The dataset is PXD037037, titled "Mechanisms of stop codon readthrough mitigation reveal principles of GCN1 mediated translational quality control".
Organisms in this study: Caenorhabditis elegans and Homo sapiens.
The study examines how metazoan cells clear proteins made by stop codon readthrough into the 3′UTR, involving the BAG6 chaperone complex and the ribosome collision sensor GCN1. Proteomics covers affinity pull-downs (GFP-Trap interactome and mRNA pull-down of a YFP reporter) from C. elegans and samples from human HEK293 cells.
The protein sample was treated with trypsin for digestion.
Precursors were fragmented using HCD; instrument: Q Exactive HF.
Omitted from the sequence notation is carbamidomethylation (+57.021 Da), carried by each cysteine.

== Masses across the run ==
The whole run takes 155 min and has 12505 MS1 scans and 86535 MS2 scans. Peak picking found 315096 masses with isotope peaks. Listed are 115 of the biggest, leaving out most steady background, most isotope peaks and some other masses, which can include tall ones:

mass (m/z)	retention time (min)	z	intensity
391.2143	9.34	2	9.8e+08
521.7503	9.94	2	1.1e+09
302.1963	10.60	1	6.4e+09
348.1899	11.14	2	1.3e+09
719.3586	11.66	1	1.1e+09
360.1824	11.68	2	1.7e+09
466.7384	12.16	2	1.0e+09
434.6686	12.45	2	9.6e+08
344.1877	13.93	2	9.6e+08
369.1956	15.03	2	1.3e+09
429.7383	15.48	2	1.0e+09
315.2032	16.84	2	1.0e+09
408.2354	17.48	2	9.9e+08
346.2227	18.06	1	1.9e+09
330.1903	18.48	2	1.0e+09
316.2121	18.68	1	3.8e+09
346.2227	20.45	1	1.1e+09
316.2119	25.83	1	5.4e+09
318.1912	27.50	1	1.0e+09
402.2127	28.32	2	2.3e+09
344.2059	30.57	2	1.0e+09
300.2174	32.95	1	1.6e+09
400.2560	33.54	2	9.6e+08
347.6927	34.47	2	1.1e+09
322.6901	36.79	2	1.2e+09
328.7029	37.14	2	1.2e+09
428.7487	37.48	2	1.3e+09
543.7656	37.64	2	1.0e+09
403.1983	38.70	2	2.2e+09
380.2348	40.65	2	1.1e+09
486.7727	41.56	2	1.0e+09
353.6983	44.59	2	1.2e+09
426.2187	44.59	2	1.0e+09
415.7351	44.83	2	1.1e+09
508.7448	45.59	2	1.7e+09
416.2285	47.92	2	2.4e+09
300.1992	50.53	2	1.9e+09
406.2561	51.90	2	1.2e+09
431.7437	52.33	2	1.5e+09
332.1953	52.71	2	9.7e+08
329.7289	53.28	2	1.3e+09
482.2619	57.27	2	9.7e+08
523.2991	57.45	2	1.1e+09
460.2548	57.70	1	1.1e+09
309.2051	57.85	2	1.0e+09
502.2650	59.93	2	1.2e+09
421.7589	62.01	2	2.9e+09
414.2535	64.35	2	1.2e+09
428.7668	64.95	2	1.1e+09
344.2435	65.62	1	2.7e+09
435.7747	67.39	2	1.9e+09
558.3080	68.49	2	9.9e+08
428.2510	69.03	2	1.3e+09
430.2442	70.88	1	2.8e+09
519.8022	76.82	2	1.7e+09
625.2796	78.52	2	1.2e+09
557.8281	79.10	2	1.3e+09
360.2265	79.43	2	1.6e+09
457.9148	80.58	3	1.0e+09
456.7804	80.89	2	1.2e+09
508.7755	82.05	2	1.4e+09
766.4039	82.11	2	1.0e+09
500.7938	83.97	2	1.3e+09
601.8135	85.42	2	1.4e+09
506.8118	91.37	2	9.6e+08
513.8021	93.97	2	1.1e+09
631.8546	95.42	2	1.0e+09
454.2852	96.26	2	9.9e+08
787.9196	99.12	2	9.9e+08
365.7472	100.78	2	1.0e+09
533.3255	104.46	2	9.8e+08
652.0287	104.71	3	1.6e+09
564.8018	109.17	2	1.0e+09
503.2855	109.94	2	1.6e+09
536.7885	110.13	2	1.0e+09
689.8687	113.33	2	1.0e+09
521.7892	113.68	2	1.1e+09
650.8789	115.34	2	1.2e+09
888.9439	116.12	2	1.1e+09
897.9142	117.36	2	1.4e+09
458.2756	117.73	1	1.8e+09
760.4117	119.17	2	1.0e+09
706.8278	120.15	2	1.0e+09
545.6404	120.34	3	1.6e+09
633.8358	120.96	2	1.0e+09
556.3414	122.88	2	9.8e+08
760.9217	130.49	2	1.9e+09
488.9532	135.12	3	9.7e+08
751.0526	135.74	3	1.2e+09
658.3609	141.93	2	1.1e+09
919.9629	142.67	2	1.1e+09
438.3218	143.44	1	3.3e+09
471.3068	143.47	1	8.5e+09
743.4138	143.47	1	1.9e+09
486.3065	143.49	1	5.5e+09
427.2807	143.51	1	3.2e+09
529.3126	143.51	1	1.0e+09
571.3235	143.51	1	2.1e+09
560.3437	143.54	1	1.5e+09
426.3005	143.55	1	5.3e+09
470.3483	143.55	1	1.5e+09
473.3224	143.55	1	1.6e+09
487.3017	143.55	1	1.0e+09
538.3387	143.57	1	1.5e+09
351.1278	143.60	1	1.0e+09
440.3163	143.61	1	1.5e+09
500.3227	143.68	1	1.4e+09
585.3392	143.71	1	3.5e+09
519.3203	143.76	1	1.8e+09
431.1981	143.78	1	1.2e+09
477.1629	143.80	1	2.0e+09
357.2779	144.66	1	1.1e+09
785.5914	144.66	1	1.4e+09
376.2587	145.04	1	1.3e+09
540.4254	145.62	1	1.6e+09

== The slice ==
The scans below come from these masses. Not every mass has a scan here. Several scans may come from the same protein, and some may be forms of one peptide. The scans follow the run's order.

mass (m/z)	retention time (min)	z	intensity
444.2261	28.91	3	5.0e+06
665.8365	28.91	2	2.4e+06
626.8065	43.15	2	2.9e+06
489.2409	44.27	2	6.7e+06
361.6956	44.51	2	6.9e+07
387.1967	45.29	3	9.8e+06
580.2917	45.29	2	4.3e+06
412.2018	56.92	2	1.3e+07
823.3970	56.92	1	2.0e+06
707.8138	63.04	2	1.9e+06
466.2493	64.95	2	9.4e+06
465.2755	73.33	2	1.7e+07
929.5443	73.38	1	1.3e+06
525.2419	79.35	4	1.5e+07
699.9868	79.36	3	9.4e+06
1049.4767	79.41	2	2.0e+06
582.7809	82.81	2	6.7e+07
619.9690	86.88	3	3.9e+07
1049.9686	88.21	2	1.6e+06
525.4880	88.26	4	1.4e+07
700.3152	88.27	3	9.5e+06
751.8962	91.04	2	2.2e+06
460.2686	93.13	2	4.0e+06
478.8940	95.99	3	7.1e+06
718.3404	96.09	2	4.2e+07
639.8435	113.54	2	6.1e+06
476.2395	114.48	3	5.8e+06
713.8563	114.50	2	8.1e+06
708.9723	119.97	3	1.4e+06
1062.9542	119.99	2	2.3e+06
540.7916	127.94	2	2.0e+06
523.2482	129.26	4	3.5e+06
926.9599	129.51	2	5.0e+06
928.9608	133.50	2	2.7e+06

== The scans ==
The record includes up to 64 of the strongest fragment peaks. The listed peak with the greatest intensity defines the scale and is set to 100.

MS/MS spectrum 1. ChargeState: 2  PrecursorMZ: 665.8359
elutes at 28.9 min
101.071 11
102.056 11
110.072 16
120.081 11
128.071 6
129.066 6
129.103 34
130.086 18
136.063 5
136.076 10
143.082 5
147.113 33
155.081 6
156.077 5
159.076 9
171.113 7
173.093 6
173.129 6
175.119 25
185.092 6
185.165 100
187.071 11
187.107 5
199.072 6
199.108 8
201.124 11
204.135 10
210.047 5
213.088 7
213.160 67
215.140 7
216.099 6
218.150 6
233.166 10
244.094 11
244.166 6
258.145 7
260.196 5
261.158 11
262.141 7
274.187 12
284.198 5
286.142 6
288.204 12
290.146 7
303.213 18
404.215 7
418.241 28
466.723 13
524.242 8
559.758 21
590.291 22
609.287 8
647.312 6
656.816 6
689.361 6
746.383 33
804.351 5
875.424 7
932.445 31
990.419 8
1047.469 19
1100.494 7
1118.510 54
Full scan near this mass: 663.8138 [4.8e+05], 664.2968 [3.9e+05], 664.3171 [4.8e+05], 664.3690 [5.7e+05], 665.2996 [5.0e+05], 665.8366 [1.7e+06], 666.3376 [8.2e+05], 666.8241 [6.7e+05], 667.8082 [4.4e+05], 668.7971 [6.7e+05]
Peak annotations:
- 185.165: a2
- 213.160: b2
- 1118.510: y11
- 129.103: y1-H2O
- 147.113: y1
- 746.383: y7
- 932.445: y9
- 418.241: y3
- 590.291: y5
- 559.758: y11++
- 1047.469: y10
- 303.213: y2
- 130.086: y1-NH3
- 466.723: y9++
- 244.094: int ADG
- 187.071: int AD
- 102.056: Imm-E
- 159.076: int AD-CO
- 609.287: y12++
- 524.242: y10++
- 171.113: int VA
- 1100.494: y11-H2O
- 875.424: y8
- 286.142: int VAD
- 689.361: y6
- 284.198: b3
Matches:
- LVADGEGVGDDRK (prob. 99%)
Protein: THO complex subunit 7 homolog (thoc-7, Q9U3S3)

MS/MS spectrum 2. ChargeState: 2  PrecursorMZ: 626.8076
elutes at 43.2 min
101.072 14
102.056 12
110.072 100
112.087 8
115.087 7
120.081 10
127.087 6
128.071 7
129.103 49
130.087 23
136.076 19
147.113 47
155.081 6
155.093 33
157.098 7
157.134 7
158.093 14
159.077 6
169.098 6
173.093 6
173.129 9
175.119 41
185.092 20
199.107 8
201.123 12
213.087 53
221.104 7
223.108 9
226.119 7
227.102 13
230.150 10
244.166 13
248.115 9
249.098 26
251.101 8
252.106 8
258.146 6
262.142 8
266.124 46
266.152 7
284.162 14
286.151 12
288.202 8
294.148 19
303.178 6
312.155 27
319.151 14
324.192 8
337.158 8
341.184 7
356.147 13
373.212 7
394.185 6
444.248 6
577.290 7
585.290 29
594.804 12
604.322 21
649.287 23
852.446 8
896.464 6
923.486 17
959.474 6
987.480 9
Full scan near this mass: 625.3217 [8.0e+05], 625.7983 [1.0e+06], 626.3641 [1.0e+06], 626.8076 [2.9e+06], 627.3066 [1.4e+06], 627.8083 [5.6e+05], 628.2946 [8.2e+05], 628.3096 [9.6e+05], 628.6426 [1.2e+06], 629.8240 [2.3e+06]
Peak annotations:
- 110.072: Imm-H
- 129.103: y1-H2O
- 147.113: y1
- 266.124: b2
- 585.290: y5-CH4SO
- 249.098: b2-NH3
- 130.087: y1-NH3
- 649.287: y5
- 604.322: b6
- 294.148: y2
- 923.486: y9-CH4SO
- 101.072: Imm-Q
- 319.151: b3-H2O
- 356.147: int PEE
- 594.804: precursor-CH4SO++
- 102.056: Imm-E
- 230.150: y2-CH4SO
- 987.480: y9
- 248.115: b2-H2O
- 852.446: y8-CH4SO
- 337.158: b3
- 226.119: int AGP
- 959.474: b9
- 394.185: b4
Matches:
- HQAGPLPEEM[+15.9949]K (prob. 99%)
Protein: Tyrosine-protein kinase receptor ver-3 (ver-3, Q21038)

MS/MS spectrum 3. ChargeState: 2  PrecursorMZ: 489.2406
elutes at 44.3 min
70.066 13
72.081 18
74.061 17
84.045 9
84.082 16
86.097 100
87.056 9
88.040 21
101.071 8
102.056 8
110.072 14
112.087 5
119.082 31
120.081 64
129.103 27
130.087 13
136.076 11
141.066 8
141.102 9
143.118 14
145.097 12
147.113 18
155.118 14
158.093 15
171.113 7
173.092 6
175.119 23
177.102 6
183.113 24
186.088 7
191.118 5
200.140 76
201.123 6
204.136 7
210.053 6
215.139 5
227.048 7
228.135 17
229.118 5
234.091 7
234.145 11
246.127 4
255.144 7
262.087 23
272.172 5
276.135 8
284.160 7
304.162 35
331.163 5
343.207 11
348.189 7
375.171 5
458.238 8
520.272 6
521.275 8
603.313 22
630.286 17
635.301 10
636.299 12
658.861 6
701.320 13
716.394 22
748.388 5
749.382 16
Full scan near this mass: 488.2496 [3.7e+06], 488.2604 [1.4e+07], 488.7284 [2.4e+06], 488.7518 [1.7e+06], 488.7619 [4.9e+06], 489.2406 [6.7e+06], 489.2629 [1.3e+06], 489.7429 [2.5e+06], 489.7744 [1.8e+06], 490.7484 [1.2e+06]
Peak annotations:
- 86.097: Imm-L/I
- 304.162: y2
- 175.119: y1
- 262.087: b2
- 716.394: y6
- 603.313: y5
- 88.040: Imm-D
- 74.061: a1
- 158.093: y1-NH3
- 84.045: Imm-E-H2O
- 102.056: Imm-E
- 234.091: a2
- 112.087: Imm-R-NH3
- 375.171: b3
Matches:
- TCILADER (prob. 35%)
Protein: NOmpA Homolog (Drosophila nompA: no mechanoreceptor potential A) (noah-1, Q8T3B7), if the peptide is right
Probable co-eluting peptide: NLLDTANSK, charge 2, m/z 488.26; its peaks: y1 147.113, b2 228.135, y2 234.145, y3 348.189, y5 520.272, y6 635.301, y7 748.388

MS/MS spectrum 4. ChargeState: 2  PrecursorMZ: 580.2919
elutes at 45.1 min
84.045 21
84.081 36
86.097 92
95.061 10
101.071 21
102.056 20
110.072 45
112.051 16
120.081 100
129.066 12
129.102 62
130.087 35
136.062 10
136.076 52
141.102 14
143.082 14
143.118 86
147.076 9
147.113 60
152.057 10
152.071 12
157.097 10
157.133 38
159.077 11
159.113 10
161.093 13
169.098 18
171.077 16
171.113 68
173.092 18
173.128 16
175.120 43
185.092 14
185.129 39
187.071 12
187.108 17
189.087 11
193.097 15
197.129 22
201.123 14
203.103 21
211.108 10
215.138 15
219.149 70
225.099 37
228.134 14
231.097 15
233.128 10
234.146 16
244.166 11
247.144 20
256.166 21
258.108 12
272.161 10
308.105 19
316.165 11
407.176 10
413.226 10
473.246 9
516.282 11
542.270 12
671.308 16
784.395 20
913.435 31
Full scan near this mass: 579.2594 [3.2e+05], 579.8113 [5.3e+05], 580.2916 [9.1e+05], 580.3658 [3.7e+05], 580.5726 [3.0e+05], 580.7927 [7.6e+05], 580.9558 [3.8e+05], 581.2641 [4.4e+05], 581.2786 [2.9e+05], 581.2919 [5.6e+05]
Peak annotations:
- 120.081: Imm-F
- 86.097: Imm-L/I
- 219.149: a2
- 110.072: Imm-H
- 175.120: y1
- 913.435: y7
- 84.045: Imm-E-H2O
- 784.395: y6
- 102.056: Imm-E
- 247.144: b2
- 671.308: y5
- 542.270: y4
- 413.226: y3
Matches:
- FVELEEHTR (prob. 99%)
Protein: Tyrosine-protein kinase receptor ver-3 (ver-3, Q21038)

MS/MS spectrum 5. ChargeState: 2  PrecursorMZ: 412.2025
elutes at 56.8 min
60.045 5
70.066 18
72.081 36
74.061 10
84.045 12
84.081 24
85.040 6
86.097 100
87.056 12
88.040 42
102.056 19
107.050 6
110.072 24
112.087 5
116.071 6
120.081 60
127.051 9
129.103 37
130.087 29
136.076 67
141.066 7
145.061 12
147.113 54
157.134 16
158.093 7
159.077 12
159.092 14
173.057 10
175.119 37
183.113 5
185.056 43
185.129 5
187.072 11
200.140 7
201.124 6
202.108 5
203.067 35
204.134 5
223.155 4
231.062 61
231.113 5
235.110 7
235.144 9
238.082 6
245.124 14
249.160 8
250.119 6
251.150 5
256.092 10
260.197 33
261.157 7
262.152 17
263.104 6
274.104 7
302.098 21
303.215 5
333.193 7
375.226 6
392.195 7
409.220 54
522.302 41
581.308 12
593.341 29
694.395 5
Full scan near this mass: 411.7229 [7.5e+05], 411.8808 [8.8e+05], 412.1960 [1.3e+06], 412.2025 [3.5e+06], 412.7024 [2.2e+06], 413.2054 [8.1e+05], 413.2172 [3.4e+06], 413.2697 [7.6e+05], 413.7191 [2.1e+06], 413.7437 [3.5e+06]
Peak annotations:
- 86.097: Imm-L/I
- 231.062: b2
- 120.081: Imm-F
- 409.220: y3
- 88.040: a1
- 522.302: y4
- 175.119: y1
- 203.067: a2
- 593.341: y5
- 302.098: b3
- 262.152: y2
- 157.134: int AL-CO
- 245.124: y2-NH3
- 159.077: int DA-CO
- 187.072: int DA
- 158.093: y1-NH3
- 274.104: a3
- 392.195: y3-NH3
- 235.110: int FS
- 112.087: Imm-R-NH3
- 60.045: Imm-S
- 185.129: int AL
Matches:
- DDALFSR (prob. 90%)
Protein: NOmpA Homolog (Drosophila nompA: no mechanoreceptor potential A) (noah-1, Q8T3B7)

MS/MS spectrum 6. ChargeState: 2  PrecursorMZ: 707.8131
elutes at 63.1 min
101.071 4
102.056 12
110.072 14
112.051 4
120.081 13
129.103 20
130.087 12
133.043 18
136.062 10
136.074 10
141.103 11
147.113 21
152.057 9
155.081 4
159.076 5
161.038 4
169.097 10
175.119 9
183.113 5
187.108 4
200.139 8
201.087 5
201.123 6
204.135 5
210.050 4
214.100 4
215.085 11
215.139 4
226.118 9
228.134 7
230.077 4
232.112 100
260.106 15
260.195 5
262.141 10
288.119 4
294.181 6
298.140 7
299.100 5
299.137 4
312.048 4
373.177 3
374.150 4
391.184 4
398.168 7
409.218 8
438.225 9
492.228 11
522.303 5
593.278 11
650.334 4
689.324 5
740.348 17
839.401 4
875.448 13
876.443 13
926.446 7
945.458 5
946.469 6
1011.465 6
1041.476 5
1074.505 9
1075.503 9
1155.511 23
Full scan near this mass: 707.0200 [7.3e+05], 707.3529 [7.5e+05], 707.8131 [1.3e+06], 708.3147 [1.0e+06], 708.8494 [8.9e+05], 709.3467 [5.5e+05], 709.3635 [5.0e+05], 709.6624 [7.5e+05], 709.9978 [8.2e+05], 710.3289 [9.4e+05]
Peak annotations:
- 232.112: a2
- 1155.511: y10
- 147.113: y1
- 129.103: y1-H2O
- 133.043: a1
- 740.348: y6
- 260.106: b2
- 120.081: Imm-F
- 102.056: Imm-E
- 130.087: y1-NH3
- 492.228: y4
- 593.278: y5
- 169.097: int SV-H2O
- 262.141: y2
- 926.446: y8
- 1041.476: y9
- 391.184: y3
- 374.150: b3
- 230.077: int ND
- 187.108: int SV
- 373.177: y3-H2O
Matches:
- CVNDSVFTTEDK (prob. 99%)
Protein: Host cell factor homolog hcf-1 (hcf-1, G5EC23)

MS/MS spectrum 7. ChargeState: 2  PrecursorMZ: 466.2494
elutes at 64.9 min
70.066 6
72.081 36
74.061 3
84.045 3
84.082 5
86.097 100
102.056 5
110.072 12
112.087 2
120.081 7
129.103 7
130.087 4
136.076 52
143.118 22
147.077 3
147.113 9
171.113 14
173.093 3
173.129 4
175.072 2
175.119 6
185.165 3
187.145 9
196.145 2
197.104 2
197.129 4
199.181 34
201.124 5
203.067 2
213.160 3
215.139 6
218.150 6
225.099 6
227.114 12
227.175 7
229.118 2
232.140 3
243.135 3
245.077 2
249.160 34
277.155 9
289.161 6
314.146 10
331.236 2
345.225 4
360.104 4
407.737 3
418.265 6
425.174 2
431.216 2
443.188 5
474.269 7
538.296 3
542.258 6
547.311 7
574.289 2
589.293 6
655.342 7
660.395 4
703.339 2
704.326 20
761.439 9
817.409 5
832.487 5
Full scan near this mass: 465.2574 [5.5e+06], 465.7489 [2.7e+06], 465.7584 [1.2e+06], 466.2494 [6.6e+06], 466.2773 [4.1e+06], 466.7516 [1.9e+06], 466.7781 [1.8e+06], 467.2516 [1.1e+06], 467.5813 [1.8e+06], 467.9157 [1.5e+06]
Peak annotations:
- 86.097: Imm-L/I
- 136.076: Imm-Y
- 72.081: Imm-V
- 249.160: a2
- 199.181: int LI-CO
- 227.114: y2
- 110.072: Imm-H
- 314.146: y3
- 277.155: b2
- 227.175: int LI
- 655.342: y6
- 542.258: y5
- 225.099: int SH
- 443.188: y4
- 102.056: Imm-E
- 201.124: int VE-CO
- 84.045: Imm-E-H2O
- 213.160: int IV
- 185.165: int IV-CO
- 425.174: y4-H2O
- 229.118: int VE
- 197.104: int SH-CO
Matches:
- YLIVESHA (prob. 98%)
Protein: Tyrosine-protein kinase receptor ver-3 (ver-3, Q21038)
Probable co-eluting peptide: VATIESLAK, charge 2, m/z 466.28; its peaks: y1 147.113, b2 171.113, y2 218.150, y3 331.236, y4 418.265, y5 547.311, y6 660.395, y7 761.439

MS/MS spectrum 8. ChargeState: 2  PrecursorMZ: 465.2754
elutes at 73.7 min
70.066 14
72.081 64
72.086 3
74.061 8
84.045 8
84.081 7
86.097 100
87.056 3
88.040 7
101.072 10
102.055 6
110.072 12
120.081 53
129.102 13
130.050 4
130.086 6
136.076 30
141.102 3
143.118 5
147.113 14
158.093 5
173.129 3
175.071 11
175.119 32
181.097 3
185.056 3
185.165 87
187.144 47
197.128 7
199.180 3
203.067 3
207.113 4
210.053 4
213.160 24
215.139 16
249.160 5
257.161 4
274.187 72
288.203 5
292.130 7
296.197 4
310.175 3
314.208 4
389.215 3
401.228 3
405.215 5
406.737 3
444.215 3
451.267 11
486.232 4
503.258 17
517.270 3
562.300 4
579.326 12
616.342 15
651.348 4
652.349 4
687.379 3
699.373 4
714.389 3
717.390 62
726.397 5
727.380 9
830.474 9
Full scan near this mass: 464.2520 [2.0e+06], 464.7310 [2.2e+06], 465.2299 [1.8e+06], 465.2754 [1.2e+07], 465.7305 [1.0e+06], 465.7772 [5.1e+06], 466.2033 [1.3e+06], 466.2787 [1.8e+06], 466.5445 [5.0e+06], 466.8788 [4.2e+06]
Peak annotations:
- 86.097: Imm-L/I
- 185.165: a2
- 274.187: y2
- 72.081: Imm-V
- 717.390: y6
- 187.144: int LT-CO
- 175.119: y1
- 213.160: b2
- 503.258: y4
- 215.139: int LT
- 616.342: y5
- 830.474: y7
- 74.061: Imm-T
- 197.128: int LT-H2O
- 88.040: Imm-D
- 158.093: y1-NH3
- 257.161: y2-NH3
- 486.232: y4-NH3
- 314.208: b3
- 699.373: y6-H2O
- 296.197: b3-H2O
- 406.737: y7-H2O++
- 87.056: Imm-N
- 389.215: y3
Matches:
- VLTLNDVR (prob. 99%)
Protein: Tyrosine-protein kinase receptor ver-3 (ver-3, Q21038)

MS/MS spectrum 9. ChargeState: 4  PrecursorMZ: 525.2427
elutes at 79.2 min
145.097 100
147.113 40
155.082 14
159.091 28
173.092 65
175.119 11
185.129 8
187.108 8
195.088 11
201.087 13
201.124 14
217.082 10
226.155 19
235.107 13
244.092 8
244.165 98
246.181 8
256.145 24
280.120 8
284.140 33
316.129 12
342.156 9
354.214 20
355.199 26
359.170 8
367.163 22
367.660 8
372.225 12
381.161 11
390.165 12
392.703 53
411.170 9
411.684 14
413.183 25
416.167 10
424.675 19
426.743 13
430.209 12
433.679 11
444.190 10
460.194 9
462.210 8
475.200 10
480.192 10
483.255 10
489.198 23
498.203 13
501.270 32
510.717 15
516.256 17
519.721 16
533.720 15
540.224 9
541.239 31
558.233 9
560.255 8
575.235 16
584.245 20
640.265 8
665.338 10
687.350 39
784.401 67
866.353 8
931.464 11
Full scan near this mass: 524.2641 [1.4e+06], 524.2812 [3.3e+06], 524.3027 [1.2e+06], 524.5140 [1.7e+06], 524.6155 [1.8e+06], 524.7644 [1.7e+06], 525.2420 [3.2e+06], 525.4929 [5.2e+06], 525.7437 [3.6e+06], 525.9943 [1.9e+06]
Peak annotations:
- 145.097: a2
- 244.165: y2
- 784.401: y6
- 173.092: b2
- 392.703: y6++
- 147.113: y1
- 687.350: y5
- 284.140: int PW
- 501.270: y4
- 541.239: int PWEQ
- 159.091: Imm-W
- 355.199: y3-NH3
- 413.183: int PWE
- 256.145: int PW-CO
- 354.214: y3-H2O
- 584.245: b11++
- 226.155: y2-H2O
- 519.721: b10++
- 575.235: b11-H2O++
- 510.717: b10-H2O++
- 155.082: b2-H2O
- 201.087: int AE
- 372.225: y3
- 316.129: int WE
- 195.088: int GH
- 931.464: y7
- 483.255: y4-H2O
- 217.082: int SE
- 444.190: int WEQ
- 342.156: int GHF
- 560.255: int EFPW
- 244.092: int EN
Matches:
- TAENGHFGHSEFPWEQPK (prob. 99%)
Protein: Probable S-adenosylmethionine synthase 1 (sams-1, O17680)

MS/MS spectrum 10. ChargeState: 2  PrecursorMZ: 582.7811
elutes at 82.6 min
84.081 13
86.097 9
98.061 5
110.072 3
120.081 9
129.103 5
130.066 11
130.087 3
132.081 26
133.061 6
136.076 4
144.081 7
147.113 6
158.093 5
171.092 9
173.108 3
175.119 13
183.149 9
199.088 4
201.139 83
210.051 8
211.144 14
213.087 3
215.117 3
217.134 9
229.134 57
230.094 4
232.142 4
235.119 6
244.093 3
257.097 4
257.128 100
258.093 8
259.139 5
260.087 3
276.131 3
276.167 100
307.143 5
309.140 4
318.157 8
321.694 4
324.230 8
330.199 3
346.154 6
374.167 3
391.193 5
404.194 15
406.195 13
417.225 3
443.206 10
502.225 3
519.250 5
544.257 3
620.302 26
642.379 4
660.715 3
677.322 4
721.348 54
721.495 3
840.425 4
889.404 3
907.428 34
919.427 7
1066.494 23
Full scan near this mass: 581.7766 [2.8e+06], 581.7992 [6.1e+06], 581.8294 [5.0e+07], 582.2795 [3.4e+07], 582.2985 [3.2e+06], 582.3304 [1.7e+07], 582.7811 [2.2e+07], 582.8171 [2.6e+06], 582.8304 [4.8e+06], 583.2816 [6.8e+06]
Peak annotations: no ion series assigned
Matches: unidentified

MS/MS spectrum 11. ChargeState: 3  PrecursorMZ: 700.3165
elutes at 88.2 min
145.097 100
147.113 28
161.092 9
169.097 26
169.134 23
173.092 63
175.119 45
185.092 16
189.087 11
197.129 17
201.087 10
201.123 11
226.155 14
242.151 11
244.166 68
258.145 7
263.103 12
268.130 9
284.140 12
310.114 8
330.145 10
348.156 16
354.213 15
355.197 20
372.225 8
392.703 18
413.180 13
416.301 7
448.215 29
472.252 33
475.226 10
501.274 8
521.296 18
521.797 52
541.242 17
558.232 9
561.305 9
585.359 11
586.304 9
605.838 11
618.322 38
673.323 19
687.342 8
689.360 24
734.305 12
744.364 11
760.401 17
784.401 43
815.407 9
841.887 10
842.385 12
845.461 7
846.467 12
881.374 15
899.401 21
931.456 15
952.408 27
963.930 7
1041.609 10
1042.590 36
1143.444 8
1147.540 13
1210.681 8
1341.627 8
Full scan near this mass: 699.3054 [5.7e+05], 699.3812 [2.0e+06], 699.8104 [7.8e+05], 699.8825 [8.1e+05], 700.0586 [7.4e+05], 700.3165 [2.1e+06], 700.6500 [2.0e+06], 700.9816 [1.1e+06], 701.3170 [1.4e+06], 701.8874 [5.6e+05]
Against scan 9, the neutral mass is about 0.99 Da heavier. The peaks in common include scan 9's y1, y2, y3, y4, y5, y6, y6++ and y7.
Peak annotations:
- 145.097: a2
- 244.166: y2
- 173.092: b2
- 784.401: y6
- 147.113: y1
- 952.408: b9
- 899.401: y15++
- 355.197: y3-NH3
- 392.703: y6++
- 541.242: int PWEQ
- 354.213: y3-H2O
- 931.456: y7
- 226.155: y2-H2O
- 413.180: int PWE
- 1147.540: y9
- 842.385: y14++ M+1
- 841.887: y14++
- 1341.627: y11
- 310.114: int N[+0.9840]GH
- 687.342: y5
- 501.274: y4
- 372.225: y3
- 963.930: y16++
Matches:
- TAEN[+0.9840]GHFGHSEFPWEQPK (prob. 95%)
Protein: Probable S-adenosylmethionine synthase 1 (sams-1, O17680)

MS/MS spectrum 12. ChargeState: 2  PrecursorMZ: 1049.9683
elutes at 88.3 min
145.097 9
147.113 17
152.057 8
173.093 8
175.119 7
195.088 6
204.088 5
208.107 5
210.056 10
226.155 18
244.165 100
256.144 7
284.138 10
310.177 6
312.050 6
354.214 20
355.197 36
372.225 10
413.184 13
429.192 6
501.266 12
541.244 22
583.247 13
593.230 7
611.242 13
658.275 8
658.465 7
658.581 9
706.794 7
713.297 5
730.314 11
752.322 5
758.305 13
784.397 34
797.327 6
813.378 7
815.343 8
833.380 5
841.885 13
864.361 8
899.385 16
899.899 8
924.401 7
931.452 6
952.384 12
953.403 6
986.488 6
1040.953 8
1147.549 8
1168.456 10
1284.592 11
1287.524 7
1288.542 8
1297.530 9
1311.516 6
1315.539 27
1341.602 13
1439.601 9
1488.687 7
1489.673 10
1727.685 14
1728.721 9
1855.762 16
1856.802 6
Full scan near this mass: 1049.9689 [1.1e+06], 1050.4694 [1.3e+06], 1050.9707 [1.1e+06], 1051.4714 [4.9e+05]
The same neutral mass as scan 11, in a different charge state and at about the same time. Recurring here: that scan's y2, y3, y4, y6, y7, y9, y11 and y14++.
Peak annotations:
- 244.165: y2
- 355.197: y3-NH3
- 784.397: y6
- 1315.539: b12
- 354.214: y3-H2O
- 226.155: y2-H2O
- 147.113: y1
- 1855.762: b16
- 1727.685: b15
- 611.242: b6
- 413.184: int PWE
- 1341.602: y11
- 758.305: b7
- 583.247: a6
- 841.885: y14++
- 501.266: y4
- 952.384: b9
- 1284.592: y10
- 730.314: a7
- 284.138: int PW
- 1168.456: b11
- 372.225: y3
- 145.097: a2
- 1297.530: b12-H2O
- 1040.953: precursor-H2O++
- 1147.549: y9
- 864.361: b15++
- 815.343: b8
- 658.275: b12++
- 173.093: b2
- 706.794: b13++
- 1488.687: y12
- 593.230: b6-H2O
- 256.144: int PW-CO
- 813.378: y13++
- 195.088: int GH
- 797.327: b8-H2O
- 931.452: y7
- 833.380: y14-NH3++
Matches:
- TAEN[+0.9840]GHFGHSEFPWEQPK (prob. 95%)
Protein: Probable S-adenosylmethionine synthase 1 (sams-1, O17680)

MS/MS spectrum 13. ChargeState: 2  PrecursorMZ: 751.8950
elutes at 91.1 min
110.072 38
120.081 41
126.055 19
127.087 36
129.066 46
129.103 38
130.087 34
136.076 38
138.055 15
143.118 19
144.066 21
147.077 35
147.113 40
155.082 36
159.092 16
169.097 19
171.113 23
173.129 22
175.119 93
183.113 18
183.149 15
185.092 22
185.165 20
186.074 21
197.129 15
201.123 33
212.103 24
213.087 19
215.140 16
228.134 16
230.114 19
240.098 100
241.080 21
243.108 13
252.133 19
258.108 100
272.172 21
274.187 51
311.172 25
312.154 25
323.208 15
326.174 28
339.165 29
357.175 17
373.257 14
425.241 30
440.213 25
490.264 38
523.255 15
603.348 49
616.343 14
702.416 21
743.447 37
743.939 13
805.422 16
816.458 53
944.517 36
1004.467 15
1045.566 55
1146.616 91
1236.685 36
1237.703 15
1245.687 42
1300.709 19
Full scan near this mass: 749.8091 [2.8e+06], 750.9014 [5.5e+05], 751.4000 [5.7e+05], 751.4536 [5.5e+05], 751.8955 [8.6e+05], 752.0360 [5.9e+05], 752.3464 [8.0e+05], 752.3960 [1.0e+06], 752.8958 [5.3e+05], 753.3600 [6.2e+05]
Peak annotations:
- 240.098: b2-H2O
- 258.108: b2
- 175.119: y1
- 1146.616: y10
- 1045.566: y9
- 816.458: y7
- 274.187: y2
- 603.348: y5
- 1245.687: y11
- 490.264: y4
- 944.517: y8
- 201.123: int VT
- 339.165: b3-H2O
- 440.213: b4-H2O
- 173.129: int VT-CO
- 241.080: b2-NH3
- 702.416: y6
- 230.114: a2
- 183.113: int VT-H2O
- 357.175: b3
- 228.134: int QV
- 243.108: int QN
Matches:
- EQVTTQNVLSEVR (prob. 99%)
Protein: Phorbol-ester/DAG-type domain-containing protein (citk-2, Q21025)

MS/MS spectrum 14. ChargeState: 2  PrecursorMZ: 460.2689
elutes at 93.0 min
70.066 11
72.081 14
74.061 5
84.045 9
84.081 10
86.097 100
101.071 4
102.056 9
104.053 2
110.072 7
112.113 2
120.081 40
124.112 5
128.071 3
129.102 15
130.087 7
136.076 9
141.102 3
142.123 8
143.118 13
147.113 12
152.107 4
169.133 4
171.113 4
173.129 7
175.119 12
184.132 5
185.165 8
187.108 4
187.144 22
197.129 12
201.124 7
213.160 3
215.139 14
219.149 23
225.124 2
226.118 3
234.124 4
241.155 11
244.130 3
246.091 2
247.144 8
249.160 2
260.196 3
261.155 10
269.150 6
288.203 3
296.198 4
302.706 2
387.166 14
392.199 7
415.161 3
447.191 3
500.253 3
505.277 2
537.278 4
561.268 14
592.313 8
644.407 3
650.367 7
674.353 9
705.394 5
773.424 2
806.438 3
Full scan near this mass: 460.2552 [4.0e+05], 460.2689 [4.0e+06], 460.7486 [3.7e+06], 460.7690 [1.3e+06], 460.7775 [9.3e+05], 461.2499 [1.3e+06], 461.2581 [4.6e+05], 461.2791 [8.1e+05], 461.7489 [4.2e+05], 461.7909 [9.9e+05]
Peak annotations:
- 86.097: Imm-L/I
- 187.144: a2
- 129.102: y1-H2O
- 215.139: b2
- 147.113: y1
- 197.129: b2-H2O
- 261.155: y2
- 84.081: Imm-K-NH3
- 592.313: y5
- 392.199: y3
- 130.087: y1-NH3
- 705.394: y6
- 74.061: Imm-T
- 806.438: y7
- 244.130: y2-NH3
- 104.053: Imm-M
- 773.424: b7
- 505.277: y4
Matches:
- LTLSIMNK (prob. 98%)
Protein: Choline/carnitine acyltransferase domain-containing protein (CELE_T20B3.1, A0A486WVT5)

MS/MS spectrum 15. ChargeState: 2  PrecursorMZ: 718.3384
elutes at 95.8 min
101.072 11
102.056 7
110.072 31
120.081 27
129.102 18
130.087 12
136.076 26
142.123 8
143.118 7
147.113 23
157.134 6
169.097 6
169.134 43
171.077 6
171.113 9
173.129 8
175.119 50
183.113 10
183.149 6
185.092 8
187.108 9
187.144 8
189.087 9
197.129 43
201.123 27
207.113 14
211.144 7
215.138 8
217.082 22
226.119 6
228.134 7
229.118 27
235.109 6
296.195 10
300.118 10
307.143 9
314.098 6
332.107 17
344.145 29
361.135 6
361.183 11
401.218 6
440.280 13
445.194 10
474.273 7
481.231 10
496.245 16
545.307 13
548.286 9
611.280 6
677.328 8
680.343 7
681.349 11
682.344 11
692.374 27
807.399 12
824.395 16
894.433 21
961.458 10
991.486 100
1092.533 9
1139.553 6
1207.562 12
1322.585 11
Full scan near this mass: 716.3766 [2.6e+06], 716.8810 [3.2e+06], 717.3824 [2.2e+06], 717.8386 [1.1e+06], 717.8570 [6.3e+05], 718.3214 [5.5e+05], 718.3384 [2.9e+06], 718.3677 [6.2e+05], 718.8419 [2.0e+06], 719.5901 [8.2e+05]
Peak annotations:
- 175.119: y1
- 110.072: Imm-H
- 120.081: Imm-F
- 824.395: y6
- 961.458: y7
- 481.231: y7++
- 548.286: y4
- 677.328: y5
- 102.056: Imm-E
- 401.218: y3
- 361.135: b4
- 611.280: b6
Matches:
- TGSDLHFEFPER at M+1 (prob. 98%)
Protein: Choline/carnitine acyltransferase domain-containing protein (CELE_T20B3.1, A0A486WVT5)

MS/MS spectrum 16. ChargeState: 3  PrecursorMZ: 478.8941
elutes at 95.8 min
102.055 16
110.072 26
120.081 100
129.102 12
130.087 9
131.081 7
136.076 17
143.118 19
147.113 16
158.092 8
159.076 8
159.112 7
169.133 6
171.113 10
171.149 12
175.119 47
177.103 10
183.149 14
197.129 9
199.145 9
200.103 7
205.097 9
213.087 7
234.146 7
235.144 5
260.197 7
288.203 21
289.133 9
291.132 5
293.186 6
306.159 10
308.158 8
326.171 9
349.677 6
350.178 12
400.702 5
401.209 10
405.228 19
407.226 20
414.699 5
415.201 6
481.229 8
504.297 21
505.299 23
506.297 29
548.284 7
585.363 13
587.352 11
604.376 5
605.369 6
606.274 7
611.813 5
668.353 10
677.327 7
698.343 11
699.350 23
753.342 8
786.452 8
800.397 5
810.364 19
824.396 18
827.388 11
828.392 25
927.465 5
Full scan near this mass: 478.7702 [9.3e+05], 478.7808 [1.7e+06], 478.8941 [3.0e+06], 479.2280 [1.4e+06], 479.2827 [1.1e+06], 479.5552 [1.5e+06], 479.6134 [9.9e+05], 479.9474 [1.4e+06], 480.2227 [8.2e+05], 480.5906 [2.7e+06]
Peak annotations:
- 120.081: Imm-F
- 175.119: y1
- 110.072: Imm-H
- 824.396: y6
- 102.055: Imm-E
- 401.209: y3
- 481.229: y7++
- 159.076: b2
- 158.092: y1-NH3
- 548.284: y4
- 677.327: y5
- 131.081: a2
Matches:
- TGSDLHFEFPER (prob. 99%)
Protein: Choline/carnitine acyltransferase domain-containing protein (CELE_T20B3.1, A0A486WVT5)

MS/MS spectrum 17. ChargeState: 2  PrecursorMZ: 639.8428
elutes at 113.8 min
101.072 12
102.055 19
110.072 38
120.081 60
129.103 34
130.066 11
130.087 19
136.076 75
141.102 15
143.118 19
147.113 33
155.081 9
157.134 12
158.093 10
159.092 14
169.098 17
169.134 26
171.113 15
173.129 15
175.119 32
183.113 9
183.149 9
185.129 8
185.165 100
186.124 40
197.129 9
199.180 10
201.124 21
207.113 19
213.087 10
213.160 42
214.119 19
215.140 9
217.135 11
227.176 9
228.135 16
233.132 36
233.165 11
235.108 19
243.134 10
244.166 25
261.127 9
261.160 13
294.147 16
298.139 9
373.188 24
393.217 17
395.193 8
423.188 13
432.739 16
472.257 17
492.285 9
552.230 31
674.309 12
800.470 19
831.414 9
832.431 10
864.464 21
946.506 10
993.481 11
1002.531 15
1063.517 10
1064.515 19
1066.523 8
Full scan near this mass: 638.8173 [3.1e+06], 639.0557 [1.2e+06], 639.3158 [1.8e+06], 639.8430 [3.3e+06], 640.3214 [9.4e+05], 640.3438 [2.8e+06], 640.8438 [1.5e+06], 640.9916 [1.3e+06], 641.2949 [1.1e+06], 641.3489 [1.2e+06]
Peak annotations:
- 185.165: a2
- 120.081: Imm-F
- 213.160: b2
- 129.103: y1-H2O
- 147.113: y1
- 373.188: int PFQ
- 864.464: y7
- 800.470: y7-CH4SO
- 130.087: y1-NH3
- 393.217: y3
- 472.257: int PFQV
- 432.739: y7++
- 294.147: y2
- 1002.531: y9-CH4SO
- 101.072: Imm-Q
- 492.285: y4
- 1066.523: y9
Matches:
- VLSDPFQVVM[+15.9949]K (prob. 99%)
Protein: Nucleolar GTP-binding protein 2 (ngp-1, Q9XXN4)

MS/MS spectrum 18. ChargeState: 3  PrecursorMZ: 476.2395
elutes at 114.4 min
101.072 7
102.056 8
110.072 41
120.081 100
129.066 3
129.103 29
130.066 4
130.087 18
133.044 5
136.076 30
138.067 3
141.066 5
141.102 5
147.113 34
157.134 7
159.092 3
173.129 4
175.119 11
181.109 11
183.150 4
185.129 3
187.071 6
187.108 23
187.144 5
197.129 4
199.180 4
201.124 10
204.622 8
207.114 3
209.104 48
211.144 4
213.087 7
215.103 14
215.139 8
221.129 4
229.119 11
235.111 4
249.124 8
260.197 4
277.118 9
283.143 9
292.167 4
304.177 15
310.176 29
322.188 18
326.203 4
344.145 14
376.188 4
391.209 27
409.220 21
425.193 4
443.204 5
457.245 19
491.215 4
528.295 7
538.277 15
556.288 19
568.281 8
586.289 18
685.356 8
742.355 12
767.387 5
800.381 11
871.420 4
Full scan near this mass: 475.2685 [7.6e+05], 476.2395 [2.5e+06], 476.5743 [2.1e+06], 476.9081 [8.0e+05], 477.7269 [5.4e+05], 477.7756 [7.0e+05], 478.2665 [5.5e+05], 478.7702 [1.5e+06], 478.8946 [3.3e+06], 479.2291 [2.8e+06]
Peak annotations:
- 120.081: Imm-F
- 209.104: b2
- 110.072: Imm-H
- 147.113: y1
- 136.076: Imm-Y
- 129.103: y1-H2O
- 310.176: y2
- 391.209: b4-H2O
- 187.108: int DV-CO
- 409.220: b4
- 556.288: b5
- 457.245: y3
- 586.289: y4
- 130.087: y1-NH3
- 322.188: b3
- 304.177: b3-H2O
- 538.277: b5-H2O
- 344.145: int DVE
- 215.103: int DV
- 742.355: b7
- 800.381: y6
- 181.109: a2
- 229.119: int VE
- 201.124: int IS
- 277.118: int EF
- 249.124: int EF-CO
- 568.281: y4-H2O
- 685.356: y5
- 102.056: Imm-E
- 157.134: int AI-CO
- 528.295: a5
- 187.071: int AD
- 173.129: int IS-CO
- 292.167: y2-H2O
- 871.420: y7
- 376.188: int VEF
- 491.215: int DVEF
- 185.129: int AI
Matches:
- HAISFADVEFYK (prob. 99%)
Protein: Choline/carnitine acyltransferase domain-containing protein (CELE_T20B3.1, A0A486WVT5)

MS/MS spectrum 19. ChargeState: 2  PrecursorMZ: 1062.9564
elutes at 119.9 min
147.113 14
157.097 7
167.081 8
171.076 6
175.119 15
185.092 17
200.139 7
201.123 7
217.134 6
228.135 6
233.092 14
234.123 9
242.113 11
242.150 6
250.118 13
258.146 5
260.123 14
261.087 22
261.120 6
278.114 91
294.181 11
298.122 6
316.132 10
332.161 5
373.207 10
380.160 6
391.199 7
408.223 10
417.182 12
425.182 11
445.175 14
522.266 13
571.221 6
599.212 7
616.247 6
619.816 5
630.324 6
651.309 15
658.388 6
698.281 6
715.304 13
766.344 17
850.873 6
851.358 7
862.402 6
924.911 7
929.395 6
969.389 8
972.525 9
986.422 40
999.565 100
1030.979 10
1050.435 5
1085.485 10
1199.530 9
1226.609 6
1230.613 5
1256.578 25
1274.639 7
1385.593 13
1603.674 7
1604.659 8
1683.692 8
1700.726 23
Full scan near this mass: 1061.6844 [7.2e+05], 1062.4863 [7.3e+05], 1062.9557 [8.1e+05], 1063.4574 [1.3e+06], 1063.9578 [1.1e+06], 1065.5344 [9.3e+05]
Peak annotations:
- 278.114: b2
- 986.422: y8
- 1700.726: y15
- 261.087: b2-NH3
- 766.344: y6
- 185.092: int PS
- 651.309: y5
- 445.175: int PSME
- 147.113: y1
- 522.266: y4
- 1385.593: y12
- 250.118: a2
- 294.181: y2
- 425.182: b3
- 1085.485: y9
- 408.223: y3
- 316.132: int PSM
- 1199.530: y10
- 1683.692: y15-NH3
- 969.389: y8-NH3
- 167.081: int PS-H2O
- 391.199: y3-NH3
- 1603.674: y14
- 157.097: int VG
- 850.873: y15++
- 298.122: int PSM-H2O
- 929.395: y7
- 332.161: int FPS
Matches:
- YNFPSMEGNVGYDENNFK (prob. 99%)
Protein: Tyrosine-protein kinase receptor ver-3 (ver-3, Q21038)

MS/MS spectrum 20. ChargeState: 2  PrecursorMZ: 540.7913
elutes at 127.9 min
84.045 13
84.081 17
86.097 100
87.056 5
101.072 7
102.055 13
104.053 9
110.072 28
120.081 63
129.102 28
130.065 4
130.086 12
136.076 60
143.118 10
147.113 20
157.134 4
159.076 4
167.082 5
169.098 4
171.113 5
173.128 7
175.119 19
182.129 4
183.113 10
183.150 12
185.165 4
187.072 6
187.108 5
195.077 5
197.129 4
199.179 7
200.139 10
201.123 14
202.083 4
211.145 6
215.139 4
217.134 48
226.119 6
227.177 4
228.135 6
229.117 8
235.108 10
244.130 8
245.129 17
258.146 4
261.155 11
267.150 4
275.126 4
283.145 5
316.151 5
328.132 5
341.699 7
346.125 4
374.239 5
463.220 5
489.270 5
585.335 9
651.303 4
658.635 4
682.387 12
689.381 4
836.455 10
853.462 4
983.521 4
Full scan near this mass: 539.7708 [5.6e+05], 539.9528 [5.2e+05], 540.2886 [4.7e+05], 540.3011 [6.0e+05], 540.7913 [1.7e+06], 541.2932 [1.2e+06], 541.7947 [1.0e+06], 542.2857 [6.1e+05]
Peak annotations:
- 86.097: Imm-L/I
- 120.081: Imm-F
- 217.134: a2
- 129.102: y1-H2O
- 147.113: y1
- 245.129: b2
- 84.081: Imm-K-NH3
- 201.123: int SI
- 130.086: y1-NH3
- 261.155: y2
- 200.139: int LN-CO
- 235.108: int FS
- 836.455: y7
- 183.113: int SI-H2O
- 229.117: int ID
- 244.130: y2-NH3
- 173.128: int SI-CO
- 228.135: int LN
- 374.239: y3
- 489.270: y4
- 463.220: int FSID
- 316.151: int SID
- 87.056: Imm-N
- 983.521: y8
- 689.381: y6
Matches:
- PFFSIDLNK (prob. 99%)
Protein: Phorbol-ester/DAG-type domain-containing protein (citk-2, Q21025)

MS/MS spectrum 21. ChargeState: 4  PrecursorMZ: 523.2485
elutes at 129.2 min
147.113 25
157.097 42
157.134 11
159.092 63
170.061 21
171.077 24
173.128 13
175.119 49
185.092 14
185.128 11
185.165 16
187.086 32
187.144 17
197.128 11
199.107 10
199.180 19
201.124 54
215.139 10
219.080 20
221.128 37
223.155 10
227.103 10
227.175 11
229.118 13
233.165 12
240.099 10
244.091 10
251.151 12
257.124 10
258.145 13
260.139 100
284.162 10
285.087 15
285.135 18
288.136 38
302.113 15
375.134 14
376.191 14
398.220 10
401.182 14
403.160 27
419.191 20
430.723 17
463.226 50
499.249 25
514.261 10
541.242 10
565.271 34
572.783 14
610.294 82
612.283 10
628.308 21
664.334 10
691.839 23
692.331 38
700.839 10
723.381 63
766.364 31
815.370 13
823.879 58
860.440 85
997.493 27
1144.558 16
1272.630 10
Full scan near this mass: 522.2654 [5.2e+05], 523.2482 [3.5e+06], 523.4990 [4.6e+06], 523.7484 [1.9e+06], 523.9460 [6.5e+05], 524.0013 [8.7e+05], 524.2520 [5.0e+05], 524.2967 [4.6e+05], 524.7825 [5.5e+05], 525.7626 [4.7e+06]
Peak annotations:
- 260.139: int TW-CO
- 860.440: y7
- 610.294: y5
- 159.092: Imm-W
- 723.381: y6
- 823.879: y13++
- 201.124: int VT
- 463.226: y4
- 175.119: y1
- 157.097: b2
- 692.331: y11-NH3++
- 288.136: int TW
- 766.364: y12++
- 403.160: int TWD
- 997.493: y8
- 499.249: y8++
- 691.839: y11-H2O++
- 628.308: y10-NH3++
- 285.135: int FH
- 430.723: y7++
- 1144.558: y9
- 302.113: int WD
- 375.134: int DMQ
- 376.191: y3
- 572.783: y9++
- 173.128: int VT-CO
- 258.145: b3
- 815.370: y13-NH3++
- 251.151: int HL
- 398.220: int HLF
- 257.124: int QQ
- 700.839: y11++
- 1272.630: y10
- 223.155: int HL-CO
- 541.242: b5-H2O
Matches:
- GVTWDMQQFHHLFSSNR (prob. 99%)
Protein: Choline/carnitine acyltransferase domain-containing protein (CELE_T20B3.1, A0A486WVT5)

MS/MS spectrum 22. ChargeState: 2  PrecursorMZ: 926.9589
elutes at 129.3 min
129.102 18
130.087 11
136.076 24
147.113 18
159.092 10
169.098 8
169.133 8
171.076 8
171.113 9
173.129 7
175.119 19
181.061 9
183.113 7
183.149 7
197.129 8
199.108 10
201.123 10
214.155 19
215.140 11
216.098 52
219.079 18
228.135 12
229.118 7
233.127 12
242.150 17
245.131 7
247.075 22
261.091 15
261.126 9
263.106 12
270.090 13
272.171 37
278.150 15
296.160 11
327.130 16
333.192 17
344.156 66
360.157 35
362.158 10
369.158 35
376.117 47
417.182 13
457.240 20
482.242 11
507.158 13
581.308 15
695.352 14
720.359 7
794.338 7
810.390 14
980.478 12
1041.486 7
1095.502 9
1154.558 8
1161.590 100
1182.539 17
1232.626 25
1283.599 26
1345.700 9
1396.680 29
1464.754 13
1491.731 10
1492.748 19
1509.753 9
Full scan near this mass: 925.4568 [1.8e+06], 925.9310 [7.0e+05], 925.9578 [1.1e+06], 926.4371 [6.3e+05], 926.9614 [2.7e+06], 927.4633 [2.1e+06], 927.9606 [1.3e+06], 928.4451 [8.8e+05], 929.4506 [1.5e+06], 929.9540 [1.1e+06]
Peak annotations:
- 344.156: b3
- 216.098: b2
- 1396.680: y12
- 1283.599: y11
- 457.240: b4
- 1492.748: y13-NH3
- 129.102: y1-H2O
- 147.113: y1
- 1182.539: y10
- 333.192: y2
- 327.130: b3-NH3
- 581.308: y4
- 695.352: y5
- 980.478: y8
- 130.087: y1-NH3
- 159.092: Imm-W
- 1491.731: y13-H2O
- 1095.502: y9
- 1509.753: y13
Matches:
- SQQILTSDAVDNTFWK (prob. 99%)
Protein: PI31_Prot_N domain-containing protein (CELE_F09E5.7, Q19257)

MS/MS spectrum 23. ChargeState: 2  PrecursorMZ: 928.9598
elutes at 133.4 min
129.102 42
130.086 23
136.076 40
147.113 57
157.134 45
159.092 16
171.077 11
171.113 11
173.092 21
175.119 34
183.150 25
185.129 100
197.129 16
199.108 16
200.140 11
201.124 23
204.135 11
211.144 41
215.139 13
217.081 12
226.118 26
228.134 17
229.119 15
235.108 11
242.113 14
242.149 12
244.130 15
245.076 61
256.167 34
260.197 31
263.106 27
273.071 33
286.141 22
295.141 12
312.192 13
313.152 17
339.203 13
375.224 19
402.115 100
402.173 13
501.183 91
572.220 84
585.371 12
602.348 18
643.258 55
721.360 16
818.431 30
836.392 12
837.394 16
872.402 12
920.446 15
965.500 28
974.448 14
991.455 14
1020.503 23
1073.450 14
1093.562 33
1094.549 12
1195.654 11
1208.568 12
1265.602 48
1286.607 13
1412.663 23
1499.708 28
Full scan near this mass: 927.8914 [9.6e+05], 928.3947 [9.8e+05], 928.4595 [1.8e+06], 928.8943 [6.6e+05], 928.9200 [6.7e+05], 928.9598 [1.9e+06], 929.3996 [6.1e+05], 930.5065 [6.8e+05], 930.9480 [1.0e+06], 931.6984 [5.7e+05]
Peak annotations:
- 185.129: b2
- 147.113: y1
- 1265.602: y12
- 157.134: a2
- 129.102: y1-H2O
- 256.167: b3
- 1093.562: y10
- 260.197: y2
- 818.431: y7
- 1499.708: y14
- 965.500: y8
- 226.118: int AAT-H2O
- 1412.663: y13
- 130.086: y1-NH3
- 375.224: y3
- 602.348: y5
- 244.130: int AAT
- 339.203: b4-H2O
- 836.392: y16++
- 1208.568: y11
Matches:
- IAATSFGDGAFSENLDIK at M+1 (prob. 99%)
Protein: Tyrosine-protein kinase receptor ver-3 (ver-3, Q21038)

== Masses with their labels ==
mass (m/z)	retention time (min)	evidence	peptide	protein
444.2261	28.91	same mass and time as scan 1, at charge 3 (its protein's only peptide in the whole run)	LVADGEGVGDDRK	thoc-7 (rests on one peptide)
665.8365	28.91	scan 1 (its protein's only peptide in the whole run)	LVADGEGVGDDRK	thoc-7 (rests on one peptide)
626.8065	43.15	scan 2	HQAGPLPEEM[+15.9949]K	ver-3
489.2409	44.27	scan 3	TCILADER (only a guess)	noah-1, if the peptide is right
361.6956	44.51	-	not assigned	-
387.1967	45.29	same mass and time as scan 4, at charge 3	FVELEEHTR	ver-3
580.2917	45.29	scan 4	FVELEEHTR	ver-3
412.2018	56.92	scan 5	DDALFSR	noah-1
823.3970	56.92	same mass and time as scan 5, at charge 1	DDALFSR	noah-1
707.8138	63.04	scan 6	CVNDSVFTTEDK	hcf-1
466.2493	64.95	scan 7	YLIVESHA	ver-3
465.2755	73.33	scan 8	VLTLNDVR	ver-3
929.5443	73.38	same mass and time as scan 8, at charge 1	VLTLNDVR	ver-3
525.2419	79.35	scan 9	TAENGHFGHSEFPWEQPK	sams-1
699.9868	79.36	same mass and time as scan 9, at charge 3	TAENGHFGHSEFPWEQPK	sams-1
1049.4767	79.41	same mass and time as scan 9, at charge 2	TAENGHFGHSEFPWEQPK	sams-1
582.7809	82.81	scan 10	not assigned	-
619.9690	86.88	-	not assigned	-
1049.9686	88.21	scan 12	TAEN[+0.9840]GHFGHSEFPWEQPK	sams-1
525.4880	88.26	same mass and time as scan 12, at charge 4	TAEN[+0.9840]GHFGHSEFPWEQPK	sams-1
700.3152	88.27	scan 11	TAEN[+0.9840]GHFGHSEFPWEQPK	sams-1
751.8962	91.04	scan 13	EQVTTQNVLSEVR	citk-2
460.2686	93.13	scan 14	LTLSIMNK	Choline/carnitine acyltransferase domain-containing protein (A0A486WVT5)
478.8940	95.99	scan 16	TGSDLHFEFPER	Choline/carnitine acyltransferase domain-containing protein (A0A486WVT5)
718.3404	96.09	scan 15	TGSDLHFEFPER at M+1	Choline/carnitine acyltransferase domain-containing protein (A0A486WVT5)
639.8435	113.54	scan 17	VLSDPFQVVM[+15.9949]K	ngp-1
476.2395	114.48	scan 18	HAISFADVEFYK	Choline/carnitine acyltransferase domain-containing protein (A0A486WVT5)
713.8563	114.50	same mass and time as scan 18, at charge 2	HAISFADVEFYK	Choline/carnitine acyltransferase domain-containing protein (A0A486WVT5)
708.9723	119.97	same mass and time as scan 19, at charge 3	YNFPSMEGNVGYDENNFK	ver-3
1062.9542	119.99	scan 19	YNFPSMEGNVGYDENNFK	ver-3
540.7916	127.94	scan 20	PFFSIDLNK	citk-2
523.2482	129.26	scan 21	GVTWDMQQFHHLFSSNR	Choline/carnitine acyltransferase domain-containing protein (A0A486WVT5)
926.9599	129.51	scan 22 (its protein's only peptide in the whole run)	SQQILTSDAVDNTFWK	PI31_Prot_N domain-containing protein (Q19257) (rests on one peptide)
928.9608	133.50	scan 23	IAATSFGDGAFSENLDIK at M+1	ver-3

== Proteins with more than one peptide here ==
- Scans 2, 4, 7, 8, 19 and 23: 6 peptides of Tyrosine-protein kinase receptor ver-3 (ver-3, Q21038). These scans cover residues 39-47, 62-79, 94-101, 401-418, 813-823 and 1220-1227 of its 1227 residues.
- Scans 13 and 20: 2 peptides of Phorbol-ester/DAG-type domain-containing protein (citk-2, Q21025). These scans cover residues 231-243 and 876-884 of its 1286 residues.
- Scans 14, 15, 16, 18 and 21: 4 peptides of Choline/carnitine acyltransferase domain-containing protein (CELE_T20B3.1, A0A486WVT5). These scans cover residues 137-153, 340-351, 362-373 and 499-506 of its 610 residues.